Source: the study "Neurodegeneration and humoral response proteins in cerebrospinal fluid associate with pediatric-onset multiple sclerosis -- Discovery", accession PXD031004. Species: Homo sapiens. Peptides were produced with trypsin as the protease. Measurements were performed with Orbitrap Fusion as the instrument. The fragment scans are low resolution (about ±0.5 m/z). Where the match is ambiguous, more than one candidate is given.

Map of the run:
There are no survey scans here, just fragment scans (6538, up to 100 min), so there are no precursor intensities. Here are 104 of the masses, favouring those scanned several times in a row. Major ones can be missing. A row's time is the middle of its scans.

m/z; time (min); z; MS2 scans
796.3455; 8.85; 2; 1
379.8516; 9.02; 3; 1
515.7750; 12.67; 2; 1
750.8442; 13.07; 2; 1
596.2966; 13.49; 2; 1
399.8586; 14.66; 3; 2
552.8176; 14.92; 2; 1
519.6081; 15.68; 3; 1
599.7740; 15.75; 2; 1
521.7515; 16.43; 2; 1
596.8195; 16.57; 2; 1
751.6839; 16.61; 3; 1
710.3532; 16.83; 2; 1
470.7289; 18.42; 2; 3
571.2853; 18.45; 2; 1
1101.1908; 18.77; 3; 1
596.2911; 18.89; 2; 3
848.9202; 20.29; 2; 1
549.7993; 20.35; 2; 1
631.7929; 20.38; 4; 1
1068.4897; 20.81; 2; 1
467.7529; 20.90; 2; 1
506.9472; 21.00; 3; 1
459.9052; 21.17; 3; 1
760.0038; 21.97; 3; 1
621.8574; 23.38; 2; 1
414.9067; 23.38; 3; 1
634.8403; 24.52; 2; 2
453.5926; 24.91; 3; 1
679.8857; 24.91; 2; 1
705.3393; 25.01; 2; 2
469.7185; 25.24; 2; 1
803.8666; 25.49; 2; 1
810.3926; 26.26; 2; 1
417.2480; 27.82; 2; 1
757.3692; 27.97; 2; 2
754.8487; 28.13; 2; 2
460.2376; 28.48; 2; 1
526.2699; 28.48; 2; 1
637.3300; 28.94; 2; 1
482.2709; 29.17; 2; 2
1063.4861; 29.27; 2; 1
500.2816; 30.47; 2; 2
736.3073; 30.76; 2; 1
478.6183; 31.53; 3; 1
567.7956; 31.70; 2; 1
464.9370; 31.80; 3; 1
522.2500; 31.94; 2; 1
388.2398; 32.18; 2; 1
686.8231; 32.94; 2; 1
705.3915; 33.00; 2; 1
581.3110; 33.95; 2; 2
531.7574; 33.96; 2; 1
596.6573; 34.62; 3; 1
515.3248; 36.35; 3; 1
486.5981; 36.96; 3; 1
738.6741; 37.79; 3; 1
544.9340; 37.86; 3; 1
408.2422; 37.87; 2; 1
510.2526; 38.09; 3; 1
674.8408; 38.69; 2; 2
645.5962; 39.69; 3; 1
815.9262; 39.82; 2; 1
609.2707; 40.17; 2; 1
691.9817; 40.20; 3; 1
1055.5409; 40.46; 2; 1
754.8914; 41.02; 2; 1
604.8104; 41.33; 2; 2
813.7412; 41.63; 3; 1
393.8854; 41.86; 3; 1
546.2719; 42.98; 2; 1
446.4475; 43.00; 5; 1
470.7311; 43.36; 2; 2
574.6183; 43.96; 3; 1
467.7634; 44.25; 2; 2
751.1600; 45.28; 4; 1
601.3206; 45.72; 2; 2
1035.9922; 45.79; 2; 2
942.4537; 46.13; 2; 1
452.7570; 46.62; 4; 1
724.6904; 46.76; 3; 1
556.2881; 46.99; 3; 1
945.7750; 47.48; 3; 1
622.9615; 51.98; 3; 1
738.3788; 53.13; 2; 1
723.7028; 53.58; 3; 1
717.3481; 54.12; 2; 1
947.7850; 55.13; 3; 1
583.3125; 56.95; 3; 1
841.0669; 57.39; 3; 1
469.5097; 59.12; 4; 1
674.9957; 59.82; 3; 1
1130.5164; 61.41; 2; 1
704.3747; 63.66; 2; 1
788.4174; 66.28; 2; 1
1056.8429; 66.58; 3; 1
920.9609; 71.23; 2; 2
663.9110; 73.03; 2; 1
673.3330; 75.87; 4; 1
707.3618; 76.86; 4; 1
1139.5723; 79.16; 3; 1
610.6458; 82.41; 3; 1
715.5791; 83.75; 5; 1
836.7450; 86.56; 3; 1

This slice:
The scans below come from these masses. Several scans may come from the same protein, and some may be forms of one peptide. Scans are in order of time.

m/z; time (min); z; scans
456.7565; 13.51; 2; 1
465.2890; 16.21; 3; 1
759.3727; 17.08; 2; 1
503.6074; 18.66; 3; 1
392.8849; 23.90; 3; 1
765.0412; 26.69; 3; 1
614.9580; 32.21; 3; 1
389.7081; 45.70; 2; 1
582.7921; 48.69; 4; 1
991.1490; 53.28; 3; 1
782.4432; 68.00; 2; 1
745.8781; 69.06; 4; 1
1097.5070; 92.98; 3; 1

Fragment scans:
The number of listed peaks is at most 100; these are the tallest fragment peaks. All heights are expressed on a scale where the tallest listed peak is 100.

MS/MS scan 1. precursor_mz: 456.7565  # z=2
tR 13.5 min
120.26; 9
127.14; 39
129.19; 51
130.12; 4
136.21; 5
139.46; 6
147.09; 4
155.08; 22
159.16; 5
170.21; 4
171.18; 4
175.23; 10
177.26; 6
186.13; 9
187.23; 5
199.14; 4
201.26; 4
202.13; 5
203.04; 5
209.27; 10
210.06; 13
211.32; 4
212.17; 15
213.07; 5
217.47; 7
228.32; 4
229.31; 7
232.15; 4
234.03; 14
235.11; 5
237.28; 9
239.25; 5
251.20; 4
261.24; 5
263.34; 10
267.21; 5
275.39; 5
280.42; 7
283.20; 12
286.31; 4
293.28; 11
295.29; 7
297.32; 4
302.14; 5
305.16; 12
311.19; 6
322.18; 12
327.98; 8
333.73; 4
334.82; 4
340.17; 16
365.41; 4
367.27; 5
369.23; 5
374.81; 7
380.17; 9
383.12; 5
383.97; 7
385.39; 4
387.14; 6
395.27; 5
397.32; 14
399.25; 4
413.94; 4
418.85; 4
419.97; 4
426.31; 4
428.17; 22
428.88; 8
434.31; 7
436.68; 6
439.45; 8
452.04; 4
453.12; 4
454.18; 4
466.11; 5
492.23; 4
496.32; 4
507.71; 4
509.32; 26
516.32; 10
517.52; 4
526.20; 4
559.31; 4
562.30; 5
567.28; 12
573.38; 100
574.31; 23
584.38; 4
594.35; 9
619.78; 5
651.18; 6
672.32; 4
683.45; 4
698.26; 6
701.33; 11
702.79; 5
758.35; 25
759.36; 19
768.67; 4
Suggested sequence: GPGAGGRRGK (unlikely); GPGKGPRPF (unlikely)
Another sequence also explains some of the peaks.
Annotation (best match): a2 at 127.14, y1-H2O at 129.19, y1 at 147.09, b2 at 155.08, y2-H2O at 186.13, b3 at 212.17, b4 at 283.20, b5-H2O at 322.18, b5 at 340.17, b6 at 397.32, y9 2+ at 428.17, y4 at 516.32, y4 isotope at 517.52, y5 at 573.38, y5 isotope at 574.31, y7 at 701.33, y8 at 758.35

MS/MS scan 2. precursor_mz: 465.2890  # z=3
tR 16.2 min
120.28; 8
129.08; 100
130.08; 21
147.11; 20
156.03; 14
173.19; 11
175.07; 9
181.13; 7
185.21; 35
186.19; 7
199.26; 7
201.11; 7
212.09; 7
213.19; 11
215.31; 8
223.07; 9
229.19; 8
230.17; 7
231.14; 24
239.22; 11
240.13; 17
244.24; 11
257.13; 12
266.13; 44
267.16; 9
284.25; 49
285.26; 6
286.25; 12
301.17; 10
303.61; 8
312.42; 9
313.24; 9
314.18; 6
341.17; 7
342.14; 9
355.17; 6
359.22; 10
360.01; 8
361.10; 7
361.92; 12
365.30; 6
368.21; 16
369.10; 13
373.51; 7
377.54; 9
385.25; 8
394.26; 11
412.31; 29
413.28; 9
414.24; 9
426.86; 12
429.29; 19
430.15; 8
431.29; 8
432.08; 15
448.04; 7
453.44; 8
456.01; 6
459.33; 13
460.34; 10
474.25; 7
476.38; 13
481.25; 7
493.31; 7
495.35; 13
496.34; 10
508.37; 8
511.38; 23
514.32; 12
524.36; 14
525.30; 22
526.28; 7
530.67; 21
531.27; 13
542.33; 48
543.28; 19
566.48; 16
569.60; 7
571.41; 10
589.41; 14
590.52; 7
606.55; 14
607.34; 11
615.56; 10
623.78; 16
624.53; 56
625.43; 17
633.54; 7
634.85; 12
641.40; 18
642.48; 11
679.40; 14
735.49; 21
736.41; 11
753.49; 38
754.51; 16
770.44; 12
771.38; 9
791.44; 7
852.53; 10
Suggested sequence: QVRVTGIPTPVVK (possible)
Source protein: Titin (TTN, Q8WZ42), if the peptide is right
Annotation: y1-H2O at 129.08, y1 at 147.11, y2-NH3 at 229.19, y7 2+ or b7 2+ at 377.54, b10 2+ or y5-H2O at 525.30, b12 2+ at 624.53, y12 2+ at 633.54, b6 at 641.40, y7 at 753.49

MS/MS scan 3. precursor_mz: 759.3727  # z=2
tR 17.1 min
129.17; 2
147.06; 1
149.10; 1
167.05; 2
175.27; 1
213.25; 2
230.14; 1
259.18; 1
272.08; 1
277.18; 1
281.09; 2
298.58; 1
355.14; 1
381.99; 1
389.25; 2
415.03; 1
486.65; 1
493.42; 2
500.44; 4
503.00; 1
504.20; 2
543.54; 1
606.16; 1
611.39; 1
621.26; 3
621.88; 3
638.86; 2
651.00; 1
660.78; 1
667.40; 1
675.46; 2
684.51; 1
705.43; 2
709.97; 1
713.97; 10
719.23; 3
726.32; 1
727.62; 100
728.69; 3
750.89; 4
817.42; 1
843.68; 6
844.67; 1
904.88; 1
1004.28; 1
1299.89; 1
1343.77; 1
Suggested sequence: M(+15.99)ELERPGGNEITR (probable)
Source protein: Fibrinogen alpha chain (FGA, P02671)
Annotation: y1 at 175.27, y3 at 389.25, y8 at 843.68, y8 isotope at 844.67, b12 at 1343.77

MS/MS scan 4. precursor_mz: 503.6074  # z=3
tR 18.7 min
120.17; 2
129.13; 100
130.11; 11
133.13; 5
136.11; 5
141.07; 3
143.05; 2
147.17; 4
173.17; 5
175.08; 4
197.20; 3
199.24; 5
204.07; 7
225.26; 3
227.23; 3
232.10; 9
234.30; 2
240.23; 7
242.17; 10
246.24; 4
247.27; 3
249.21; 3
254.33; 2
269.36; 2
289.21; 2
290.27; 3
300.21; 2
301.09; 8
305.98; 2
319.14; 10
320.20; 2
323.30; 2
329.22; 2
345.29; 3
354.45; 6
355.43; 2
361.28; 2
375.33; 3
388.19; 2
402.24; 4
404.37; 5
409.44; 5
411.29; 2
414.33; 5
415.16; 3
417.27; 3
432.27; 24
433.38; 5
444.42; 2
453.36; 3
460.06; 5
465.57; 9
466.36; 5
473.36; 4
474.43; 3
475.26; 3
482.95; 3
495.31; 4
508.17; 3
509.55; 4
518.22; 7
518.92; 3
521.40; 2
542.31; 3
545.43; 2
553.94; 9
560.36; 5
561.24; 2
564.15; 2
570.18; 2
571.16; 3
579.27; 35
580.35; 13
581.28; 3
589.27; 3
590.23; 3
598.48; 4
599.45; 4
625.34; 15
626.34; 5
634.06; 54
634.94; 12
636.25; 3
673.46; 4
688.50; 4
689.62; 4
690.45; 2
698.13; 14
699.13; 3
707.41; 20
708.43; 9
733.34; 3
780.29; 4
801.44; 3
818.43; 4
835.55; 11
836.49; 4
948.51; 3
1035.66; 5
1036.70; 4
Suggested sequence: QGLSSSIFTKDLGR (likely); QLGSSSIFTKDLGR (unlikely)
These differ by one swap of neighbours.
Source protein: Alpha-aminoadipic semialdehyde dehydrogenase (ALDH7A1, P49419), if the peptide is right
Annotation (best match): Imm-F at 120.17, y1 at 175.08, y2 at 232.10, b5 at 473.36, b6 at 560.36, b6 isotope at 561.24, b7 at 673.46

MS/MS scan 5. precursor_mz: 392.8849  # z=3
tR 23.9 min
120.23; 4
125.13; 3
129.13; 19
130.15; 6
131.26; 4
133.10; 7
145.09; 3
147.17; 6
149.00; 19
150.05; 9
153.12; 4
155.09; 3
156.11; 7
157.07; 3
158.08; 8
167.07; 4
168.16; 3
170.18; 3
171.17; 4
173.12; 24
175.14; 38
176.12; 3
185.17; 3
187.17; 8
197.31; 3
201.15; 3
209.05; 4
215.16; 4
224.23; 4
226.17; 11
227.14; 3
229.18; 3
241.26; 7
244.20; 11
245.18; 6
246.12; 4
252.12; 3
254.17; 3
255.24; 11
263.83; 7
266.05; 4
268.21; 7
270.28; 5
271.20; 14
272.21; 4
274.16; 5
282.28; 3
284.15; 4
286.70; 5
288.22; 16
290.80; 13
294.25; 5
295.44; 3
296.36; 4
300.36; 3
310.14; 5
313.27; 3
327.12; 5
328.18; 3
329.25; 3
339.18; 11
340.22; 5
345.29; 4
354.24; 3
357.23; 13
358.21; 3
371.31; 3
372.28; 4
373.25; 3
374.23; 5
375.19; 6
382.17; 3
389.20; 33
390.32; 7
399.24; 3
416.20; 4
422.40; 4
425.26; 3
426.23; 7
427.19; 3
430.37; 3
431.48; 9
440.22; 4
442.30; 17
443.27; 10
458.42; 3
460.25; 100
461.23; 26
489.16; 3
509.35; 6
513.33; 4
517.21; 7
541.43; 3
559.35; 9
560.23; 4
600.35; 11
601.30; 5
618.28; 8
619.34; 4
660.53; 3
Suggested sequence: GEC(+57.02)LVKTLTR (probable)
Source protein: Plexin-B3 (PLXNB3, Q9ULL4)
Annotation: y1 at 175.14, b2 at 187.17, b5-H2O 2+ at 271.20, y3 at 389.20, y3 isotope at 390.32, b4-H2O or b8-H2O 2+ at 442.30, b4 at 460.25, b4 isotope at 461.23, b5 at 559.35, b5 isotope at 560.23

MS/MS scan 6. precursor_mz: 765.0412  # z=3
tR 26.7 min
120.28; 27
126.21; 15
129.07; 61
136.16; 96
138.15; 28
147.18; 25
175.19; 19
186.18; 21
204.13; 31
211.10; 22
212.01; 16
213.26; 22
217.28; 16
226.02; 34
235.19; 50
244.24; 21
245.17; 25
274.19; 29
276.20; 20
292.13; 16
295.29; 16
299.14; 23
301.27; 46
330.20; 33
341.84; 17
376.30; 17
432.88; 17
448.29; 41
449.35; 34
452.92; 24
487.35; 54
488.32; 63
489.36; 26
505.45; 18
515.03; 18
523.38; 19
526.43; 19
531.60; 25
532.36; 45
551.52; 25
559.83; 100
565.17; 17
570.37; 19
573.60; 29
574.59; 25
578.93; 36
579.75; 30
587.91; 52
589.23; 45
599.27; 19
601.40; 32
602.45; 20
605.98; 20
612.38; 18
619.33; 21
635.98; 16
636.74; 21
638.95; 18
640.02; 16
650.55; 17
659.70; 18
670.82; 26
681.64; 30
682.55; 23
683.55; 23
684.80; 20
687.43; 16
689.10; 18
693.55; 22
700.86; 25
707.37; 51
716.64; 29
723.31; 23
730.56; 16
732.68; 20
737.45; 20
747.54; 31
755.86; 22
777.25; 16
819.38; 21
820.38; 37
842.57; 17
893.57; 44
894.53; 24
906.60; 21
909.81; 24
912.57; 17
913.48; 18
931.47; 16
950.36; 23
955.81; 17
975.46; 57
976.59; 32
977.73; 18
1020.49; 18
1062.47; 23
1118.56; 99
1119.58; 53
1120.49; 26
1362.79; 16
Suggested sequence: QKYQESQEPLNEVNSFPQK (possible); DEFPFALEVQTLPQTC(+57.02)DGPK selected as M+1 (unlikely)
Another sequence also explains some of the peaks.
Source protein: Serine/threonine-protein kinase VRK2 (VRK2, Q86Y07), if the peptide is right
Annotation (best match): y1-H2O or b2 2+ at 129.07, Imm-Y at 136.16, y2 2+ at 138.15, y1 at 147.18, b9 2+ at 559.83, y11 2+ at 636.74, y7 at 819.38, y8-NH3 at 931.47, y9 at 1062.47, b9 at 1118.56, b9 isotope at 1119.58

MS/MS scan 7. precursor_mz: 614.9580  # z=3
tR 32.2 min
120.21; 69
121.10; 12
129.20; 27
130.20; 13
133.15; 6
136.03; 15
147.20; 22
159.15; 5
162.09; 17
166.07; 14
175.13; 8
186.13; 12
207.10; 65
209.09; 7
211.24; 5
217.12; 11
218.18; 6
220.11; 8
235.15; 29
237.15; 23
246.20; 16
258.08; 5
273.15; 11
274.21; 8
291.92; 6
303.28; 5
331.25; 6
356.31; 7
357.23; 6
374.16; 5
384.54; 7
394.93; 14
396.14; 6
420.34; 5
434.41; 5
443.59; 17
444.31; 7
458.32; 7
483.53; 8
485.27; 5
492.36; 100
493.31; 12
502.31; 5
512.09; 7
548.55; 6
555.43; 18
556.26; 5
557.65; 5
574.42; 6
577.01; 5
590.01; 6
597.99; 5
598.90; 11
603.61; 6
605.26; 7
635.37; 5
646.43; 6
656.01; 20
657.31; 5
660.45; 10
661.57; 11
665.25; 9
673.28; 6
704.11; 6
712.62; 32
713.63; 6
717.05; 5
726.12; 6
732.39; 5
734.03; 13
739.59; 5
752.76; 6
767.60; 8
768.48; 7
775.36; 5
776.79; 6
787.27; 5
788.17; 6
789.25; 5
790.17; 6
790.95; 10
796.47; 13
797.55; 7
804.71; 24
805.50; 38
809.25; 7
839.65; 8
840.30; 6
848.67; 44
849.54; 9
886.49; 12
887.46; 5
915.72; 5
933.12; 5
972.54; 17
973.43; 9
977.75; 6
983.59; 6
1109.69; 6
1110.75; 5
Suggested sequence: RNFDNSSQNTTASVSSK (probable)
Source protein: Zona pellucida sperm-binding protein 4 (ZP4, Q12836)
Annotation: Imm-F at 120.21, a1 or y1-H2O at 129.20, b2 2+ at 136.03, y1 at 147.20, y2-NH3 at 217.12, y4 at 420.34, y11 2+ at 555.43, y12 2+ at 598.90, y13 2+ at 656.01, b13 2+ at 712.62, b15-H2O 2+ at 796.47, b15 2+ at 805.50, b16 2+ at 848.67, y11 at 1109.69, y11 isotope at 1110.75

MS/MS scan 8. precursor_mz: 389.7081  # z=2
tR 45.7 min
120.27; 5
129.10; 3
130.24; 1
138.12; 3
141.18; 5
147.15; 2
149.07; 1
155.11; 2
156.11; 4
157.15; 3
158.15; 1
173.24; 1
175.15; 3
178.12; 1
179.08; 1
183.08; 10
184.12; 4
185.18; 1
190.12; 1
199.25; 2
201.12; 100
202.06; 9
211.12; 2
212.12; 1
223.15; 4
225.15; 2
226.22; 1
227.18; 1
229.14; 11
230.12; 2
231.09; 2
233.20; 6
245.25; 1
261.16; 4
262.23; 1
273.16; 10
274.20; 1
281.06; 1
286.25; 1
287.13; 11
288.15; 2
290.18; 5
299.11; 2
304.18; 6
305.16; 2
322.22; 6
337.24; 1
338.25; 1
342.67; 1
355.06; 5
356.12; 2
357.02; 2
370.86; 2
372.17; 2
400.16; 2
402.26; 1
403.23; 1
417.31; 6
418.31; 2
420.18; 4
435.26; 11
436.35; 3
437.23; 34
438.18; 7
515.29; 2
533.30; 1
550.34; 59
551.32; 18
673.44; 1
Suggested sequence: no peptide assigned

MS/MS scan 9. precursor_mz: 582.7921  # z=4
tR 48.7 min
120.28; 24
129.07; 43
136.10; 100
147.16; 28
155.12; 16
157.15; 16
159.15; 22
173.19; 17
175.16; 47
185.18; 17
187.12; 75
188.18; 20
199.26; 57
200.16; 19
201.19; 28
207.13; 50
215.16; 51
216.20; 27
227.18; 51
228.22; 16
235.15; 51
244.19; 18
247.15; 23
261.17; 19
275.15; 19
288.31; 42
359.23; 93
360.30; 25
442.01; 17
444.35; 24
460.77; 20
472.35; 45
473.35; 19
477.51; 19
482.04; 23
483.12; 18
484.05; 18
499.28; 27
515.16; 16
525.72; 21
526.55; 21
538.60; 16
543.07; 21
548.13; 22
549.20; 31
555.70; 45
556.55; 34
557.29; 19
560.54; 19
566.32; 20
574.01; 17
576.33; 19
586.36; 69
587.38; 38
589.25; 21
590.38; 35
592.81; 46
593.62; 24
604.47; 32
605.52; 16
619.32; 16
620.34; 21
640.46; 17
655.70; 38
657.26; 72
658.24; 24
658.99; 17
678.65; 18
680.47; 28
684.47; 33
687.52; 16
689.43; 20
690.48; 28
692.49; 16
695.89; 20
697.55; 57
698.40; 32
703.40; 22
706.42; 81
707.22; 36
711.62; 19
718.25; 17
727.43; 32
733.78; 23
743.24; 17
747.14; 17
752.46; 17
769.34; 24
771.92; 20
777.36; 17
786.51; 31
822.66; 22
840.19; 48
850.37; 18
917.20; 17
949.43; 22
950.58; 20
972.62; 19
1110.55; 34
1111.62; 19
Suggested sequence: MSTHARPICLPCTMEANLALR (confident)
Source protein: Complement C2 (C2, P06681)
Annotation: y1-H2O at 157.15, y1 at 175.16, y2 at 288.31, y3 at 359.23, y3 isotope at 360.30, y4 at 472.35, y4 isotope at 473.35, b9 2+ at 499.28, b10 2+ at 555.70, y5 at 586.36, b11 2+ at 604.47, b12 2+ at 655.70, y6 or b18 3+ at 657.26, b6 at 684.47, b13 2+ at 706.42, b14 2+ at 771.92, y7 at 786.51, b10 at 1110.55, b10 isotope at 1111.62

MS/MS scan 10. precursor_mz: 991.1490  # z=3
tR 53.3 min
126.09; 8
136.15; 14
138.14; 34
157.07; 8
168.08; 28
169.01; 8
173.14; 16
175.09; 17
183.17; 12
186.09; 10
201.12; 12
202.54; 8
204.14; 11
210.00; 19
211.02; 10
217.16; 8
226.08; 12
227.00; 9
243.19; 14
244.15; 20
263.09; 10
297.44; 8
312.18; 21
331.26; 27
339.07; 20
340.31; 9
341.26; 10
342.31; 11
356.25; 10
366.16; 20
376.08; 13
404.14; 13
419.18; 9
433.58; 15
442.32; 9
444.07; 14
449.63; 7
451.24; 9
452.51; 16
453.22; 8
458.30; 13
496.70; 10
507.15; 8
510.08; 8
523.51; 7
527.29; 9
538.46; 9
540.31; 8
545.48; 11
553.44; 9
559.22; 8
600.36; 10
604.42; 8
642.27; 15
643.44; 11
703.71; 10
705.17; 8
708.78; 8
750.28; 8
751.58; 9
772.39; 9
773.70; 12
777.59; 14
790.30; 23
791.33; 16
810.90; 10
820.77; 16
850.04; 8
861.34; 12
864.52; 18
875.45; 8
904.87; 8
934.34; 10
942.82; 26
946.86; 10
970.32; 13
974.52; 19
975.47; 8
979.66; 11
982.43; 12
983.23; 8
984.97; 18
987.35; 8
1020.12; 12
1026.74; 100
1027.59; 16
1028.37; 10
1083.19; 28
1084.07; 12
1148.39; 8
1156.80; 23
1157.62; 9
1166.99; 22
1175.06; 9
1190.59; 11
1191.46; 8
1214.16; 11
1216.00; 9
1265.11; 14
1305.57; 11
Suggested sequence: LSENTDFLAPGVSSFTDSNQQESITKR (confident)
Source protein: SPARC-like protein 1 (SPARCL1, Q14515)
Annotation: a2 at 173.14, y1 at 175.09, b2-H2O at 183.17, b2 at 201.12, y3 2+ at 202.54, b3-H2O at 312.18, y3 at 404.14, b4 at 444.07, b5-H2O at 527.29, y5 at 604.42, b6-H2O at 642.27, y13 2+ at 777.59, y7 at 861.34, y15 2+ at 864.52, y16-H2O 2+ at 904.87, y19 2+ at 1026.74, y20 2+ at 1083.19, y21 2+ at 1156.80, y10 at 1190.59, y10 isotope at 1191.46, y22 2+ at 1214.16, y11 at 1305.57

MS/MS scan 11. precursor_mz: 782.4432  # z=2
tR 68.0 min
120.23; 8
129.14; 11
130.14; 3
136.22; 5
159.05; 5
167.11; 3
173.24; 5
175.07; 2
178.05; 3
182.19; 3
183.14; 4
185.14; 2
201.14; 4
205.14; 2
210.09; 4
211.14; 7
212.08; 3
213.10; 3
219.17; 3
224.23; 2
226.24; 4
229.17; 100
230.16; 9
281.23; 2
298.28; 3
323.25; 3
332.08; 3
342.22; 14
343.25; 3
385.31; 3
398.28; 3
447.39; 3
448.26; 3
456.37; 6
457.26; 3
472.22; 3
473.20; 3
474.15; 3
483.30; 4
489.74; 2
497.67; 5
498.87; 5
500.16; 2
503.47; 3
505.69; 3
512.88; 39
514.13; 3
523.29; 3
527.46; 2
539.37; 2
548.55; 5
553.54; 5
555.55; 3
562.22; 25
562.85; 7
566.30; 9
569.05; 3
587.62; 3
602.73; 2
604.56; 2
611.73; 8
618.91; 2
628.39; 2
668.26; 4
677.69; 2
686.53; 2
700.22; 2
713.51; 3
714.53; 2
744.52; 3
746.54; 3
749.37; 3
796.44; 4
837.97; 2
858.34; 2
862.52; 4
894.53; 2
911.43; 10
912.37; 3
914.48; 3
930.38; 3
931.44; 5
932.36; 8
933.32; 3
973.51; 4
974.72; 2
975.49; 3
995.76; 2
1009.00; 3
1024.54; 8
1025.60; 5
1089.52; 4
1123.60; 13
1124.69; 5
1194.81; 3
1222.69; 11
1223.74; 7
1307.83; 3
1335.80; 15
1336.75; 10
Suggested sequence: VELVTLLSYVASNR (likely)
Source protein: Dynein regulatory complex protein 10 (IQCD, Q96DY2), if the peptide is right
Annotation: y1 at 175.07, a2 at 201.14, b2-H2O at 211.14, b2 at 229.17, b3 at 342.22, y4 at 447.39, y10 2+ at 562.22, y7 at 796.44, y10 at 1123.60, y10 isotope at 1124.69, y11 at 1222.69, y11 isotope at 1223.74, y12 at 1335.80, y12 isotope at 1336.75

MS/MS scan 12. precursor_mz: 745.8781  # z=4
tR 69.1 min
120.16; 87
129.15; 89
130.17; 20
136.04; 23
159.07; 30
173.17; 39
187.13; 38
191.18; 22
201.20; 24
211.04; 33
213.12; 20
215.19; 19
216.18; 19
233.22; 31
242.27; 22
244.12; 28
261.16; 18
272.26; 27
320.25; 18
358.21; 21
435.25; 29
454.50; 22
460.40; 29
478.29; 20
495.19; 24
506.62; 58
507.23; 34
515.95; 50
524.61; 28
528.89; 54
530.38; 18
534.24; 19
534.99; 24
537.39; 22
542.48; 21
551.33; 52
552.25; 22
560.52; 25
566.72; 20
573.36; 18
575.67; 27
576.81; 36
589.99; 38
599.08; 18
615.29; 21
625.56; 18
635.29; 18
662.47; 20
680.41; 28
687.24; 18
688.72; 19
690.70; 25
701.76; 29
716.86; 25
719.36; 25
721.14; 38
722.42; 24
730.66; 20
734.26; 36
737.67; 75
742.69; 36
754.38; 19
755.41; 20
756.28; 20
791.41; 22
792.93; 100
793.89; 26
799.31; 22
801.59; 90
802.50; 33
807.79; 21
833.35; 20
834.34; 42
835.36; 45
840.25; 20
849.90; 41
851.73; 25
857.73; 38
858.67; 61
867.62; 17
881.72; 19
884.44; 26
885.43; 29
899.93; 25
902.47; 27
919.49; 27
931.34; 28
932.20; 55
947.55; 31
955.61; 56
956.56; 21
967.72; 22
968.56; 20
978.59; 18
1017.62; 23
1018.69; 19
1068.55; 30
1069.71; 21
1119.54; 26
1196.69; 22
Suggested sequence: NTGREEFLTAFLQNYQLAYSKAYPR (confident)
Source protein: IgGFc-binding protein (FCGBP, Q9Y6R7)
Annotation: Imm-F at 120.16, Imm-Y at 136.04, b4 2+ at 215.19, y2 at 272.26, y3 at 435.25, y9 2+ or y13 3+ at 534.99, b10 2+ at 560.52, y10 2+ at 599.08, b6 at 687.24, b12 2+ at 690.70, y6 at 721.14, y12 2+ at 737.67, b13 2+ at 754.38, y13 2+ at 801.59, b7 at 834.34, y14 2+ at 857.73, y7 at 884.44, b8 at 947.55, y8 at 955.61, y8 isotope at 956.56, y17 2+ at 1017.62, y9 at 1068.55, y9 isotope at 1069.71, b10 at 1119.54, y10 at 1196.69

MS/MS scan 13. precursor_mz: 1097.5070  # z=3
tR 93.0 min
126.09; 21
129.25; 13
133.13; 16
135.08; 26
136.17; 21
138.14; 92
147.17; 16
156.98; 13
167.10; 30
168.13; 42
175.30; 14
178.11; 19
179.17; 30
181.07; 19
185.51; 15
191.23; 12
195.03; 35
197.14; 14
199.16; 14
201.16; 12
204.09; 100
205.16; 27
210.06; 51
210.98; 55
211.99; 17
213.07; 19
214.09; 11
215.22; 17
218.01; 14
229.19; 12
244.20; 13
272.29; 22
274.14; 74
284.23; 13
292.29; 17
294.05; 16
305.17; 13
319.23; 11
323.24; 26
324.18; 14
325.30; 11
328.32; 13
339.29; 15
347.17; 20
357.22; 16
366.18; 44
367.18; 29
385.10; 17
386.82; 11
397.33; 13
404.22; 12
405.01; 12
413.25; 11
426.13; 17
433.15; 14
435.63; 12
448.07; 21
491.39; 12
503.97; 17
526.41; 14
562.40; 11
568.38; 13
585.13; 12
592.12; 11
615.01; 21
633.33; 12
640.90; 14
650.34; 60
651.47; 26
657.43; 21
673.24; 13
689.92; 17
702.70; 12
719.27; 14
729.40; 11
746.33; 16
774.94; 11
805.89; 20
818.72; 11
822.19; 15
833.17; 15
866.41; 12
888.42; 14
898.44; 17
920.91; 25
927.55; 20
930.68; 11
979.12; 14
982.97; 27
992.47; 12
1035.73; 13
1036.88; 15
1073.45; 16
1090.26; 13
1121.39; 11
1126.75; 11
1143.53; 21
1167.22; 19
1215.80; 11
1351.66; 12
Suggested sequence: ESLDPVQEPGGQAEADGDVPGPRGEAEGQAEAK (probable)
Source protein: Cell growth regulator with EF hand domain protein 1 (CGREF1, Q99674)
Annotation: y1 at 147.17, b2-H2O at 199.16, y4 2+ at 210.06, y2 at 218.01, y5 2+ at 274.14, y3 at 347.17, y13 2+ at 650.34, y16 2+ at 805.89, b8 or b18 2+ at 898.44, y19 2+ at 927.55, b22 2+ at 1073.45

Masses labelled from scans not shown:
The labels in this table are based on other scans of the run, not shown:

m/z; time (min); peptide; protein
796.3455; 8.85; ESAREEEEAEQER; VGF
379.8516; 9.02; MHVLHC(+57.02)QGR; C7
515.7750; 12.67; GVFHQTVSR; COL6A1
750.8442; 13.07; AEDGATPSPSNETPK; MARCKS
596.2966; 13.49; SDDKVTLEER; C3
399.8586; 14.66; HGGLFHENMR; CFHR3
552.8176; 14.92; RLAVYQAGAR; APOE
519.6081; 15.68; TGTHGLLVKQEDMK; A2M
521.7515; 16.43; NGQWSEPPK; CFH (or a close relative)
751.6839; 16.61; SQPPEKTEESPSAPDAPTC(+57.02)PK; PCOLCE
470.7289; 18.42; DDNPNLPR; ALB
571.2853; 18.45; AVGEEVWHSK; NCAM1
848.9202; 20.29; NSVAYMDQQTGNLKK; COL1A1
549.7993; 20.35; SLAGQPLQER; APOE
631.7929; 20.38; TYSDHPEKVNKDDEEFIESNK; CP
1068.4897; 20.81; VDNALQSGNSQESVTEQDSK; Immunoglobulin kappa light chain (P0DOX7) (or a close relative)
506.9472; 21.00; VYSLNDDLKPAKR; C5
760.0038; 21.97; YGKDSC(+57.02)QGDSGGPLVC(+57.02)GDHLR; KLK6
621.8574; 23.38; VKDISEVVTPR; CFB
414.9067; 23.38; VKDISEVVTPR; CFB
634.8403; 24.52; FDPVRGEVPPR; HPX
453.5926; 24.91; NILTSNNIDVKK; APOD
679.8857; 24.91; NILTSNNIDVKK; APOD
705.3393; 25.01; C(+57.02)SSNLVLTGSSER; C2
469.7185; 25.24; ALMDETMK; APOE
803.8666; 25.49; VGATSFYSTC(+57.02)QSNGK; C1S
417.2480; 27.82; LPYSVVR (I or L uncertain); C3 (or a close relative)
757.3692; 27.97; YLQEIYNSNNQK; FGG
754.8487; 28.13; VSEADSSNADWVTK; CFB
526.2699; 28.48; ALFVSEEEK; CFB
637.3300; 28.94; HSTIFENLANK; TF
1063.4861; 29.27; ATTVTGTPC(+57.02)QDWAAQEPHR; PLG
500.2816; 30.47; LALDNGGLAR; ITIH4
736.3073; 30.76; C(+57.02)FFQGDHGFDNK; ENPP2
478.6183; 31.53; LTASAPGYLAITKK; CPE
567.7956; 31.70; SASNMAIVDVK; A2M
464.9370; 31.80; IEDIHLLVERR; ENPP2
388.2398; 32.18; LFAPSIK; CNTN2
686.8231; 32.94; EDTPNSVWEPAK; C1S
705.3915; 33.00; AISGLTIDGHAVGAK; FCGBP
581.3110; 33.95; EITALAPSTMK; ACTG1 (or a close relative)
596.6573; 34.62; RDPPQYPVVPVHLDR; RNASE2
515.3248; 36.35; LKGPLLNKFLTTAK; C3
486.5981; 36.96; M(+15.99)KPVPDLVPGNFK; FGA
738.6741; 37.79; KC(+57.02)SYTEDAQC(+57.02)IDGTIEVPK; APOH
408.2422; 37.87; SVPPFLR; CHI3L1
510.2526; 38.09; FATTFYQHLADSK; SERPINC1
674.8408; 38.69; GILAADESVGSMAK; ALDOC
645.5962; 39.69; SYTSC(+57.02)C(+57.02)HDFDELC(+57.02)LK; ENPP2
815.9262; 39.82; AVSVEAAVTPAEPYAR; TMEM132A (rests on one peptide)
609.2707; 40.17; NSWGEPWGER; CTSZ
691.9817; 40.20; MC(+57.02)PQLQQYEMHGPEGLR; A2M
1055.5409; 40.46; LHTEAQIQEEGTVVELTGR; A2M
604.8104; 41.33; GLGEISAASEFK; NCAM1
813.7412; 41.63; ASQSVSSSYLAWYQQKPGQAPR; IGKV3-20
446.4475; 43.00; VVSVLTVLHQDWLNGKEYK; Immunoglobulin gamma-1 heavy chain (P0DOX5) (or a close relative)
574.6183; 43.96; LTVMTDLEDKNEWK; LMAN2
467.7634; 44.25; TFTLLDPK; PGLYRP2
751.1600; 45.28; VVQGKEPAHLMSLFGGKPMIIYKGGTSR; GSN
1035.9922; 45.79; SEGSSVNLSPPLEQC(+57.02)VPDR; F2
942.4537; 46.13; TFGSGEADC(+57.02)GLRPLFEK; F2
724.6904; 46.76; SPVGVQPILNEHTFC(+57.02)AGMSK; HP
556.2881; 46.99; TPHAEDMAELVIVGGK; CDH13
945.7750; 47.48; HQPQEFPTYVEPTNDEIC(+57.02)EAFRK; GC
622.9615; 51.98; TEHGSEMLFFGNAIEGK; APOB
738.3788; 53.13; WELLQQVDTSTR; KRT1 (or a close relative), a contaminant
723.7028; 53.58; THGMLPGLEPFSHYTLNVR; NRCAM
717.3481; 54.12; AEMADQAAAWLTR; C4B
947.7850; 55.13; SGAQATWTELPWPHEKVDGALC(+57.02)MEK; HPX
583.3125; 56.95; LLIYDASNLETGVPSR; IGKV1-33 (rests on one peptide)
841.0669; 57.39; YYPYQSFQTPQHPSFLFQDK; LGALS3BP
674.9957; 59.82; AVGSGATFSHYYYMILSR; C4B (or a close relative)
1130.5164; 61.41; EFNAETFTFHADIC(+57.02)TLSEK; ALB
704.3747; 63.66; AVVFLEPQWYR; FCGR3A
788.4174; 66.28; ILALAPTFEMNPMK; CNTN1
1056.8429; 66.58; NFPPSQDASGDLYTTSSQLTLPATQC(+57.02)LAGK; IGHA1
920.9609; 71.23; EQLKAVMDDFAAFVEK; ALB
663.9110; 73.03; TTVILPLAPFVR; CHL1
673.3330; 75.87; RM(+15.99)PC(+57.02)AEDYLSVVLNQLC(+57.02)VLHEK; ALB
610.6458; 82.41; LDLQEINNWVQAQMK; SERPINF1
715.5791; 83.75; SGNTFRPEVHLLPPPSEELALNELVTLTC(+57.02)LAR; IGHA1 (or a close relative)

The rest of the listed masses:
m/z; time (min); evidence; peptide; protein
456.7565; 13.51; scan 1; GPGAGGRRGK (only a guess); -
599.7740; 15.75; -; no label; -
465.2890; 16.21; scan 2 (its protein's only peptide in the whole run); QVRVTGIPTPVVK (uncertain); TTN, if the peptide is right (rests on one peptide)
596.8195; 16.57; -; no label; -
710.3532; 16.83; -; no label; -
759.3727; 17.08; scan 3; M(+15.99)ELERPGGNEITR; FGA
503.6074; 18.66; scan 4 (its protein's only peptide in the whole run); QGLSSSIFTKDLGR (uncertain); ALDH7A1, if the peptide is right (rests on one peptide)
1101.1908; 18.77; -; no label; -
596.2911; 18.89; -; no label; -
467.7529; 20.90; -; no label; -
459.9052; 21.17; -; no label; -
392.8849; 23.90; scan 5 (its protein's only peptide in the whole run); GEC(+57.02)LVKTLTR; PLXNB3 (rests on one peptide)
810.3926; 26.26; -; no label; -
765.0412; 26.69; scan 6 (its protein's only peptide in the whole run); QKYQESQEPLNEVNSFPQK (uncertain); VRK2, if the peptide is right (rests on one peptide)
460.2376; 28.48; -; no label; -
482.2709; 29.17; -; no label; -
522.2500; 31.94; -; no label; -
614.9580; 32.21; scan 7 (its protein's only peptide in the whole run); RNFDNSSQNTTASVSSK; ZP4 (rests on one peptide)
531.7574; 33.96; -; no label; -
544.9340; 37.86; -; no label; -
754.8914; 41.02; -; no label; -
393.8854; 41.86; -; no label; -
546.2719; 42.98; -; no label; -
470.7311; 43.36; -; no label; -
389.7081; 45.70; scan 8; no label; -
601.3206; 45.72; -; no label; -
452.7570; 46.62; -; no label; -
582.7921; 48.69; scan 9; MSTHARPICLPCTMEANLALR; C2
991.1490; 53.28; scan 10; LSENTDFLAPGVSSFTDSNQQESITKR; SPARCL1
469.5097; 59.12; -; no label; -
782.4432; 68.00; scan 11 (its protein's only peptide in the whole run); VELVTLLSYVASNR (uncertain); IQCD, if the peptide is right (rests on one peptide)
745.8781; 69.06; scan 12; NTGREEFLTAFLQNYQLAYSKAYPR; FCGBP
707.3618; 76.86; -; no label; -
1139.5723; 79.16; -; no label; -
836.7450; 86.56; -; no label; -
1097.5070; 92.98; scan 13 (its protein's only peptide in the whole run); ESLDPVQEPGGQAEADGDVPGPRGEAEGQAEAK; CGREF1 (rests on one peptide)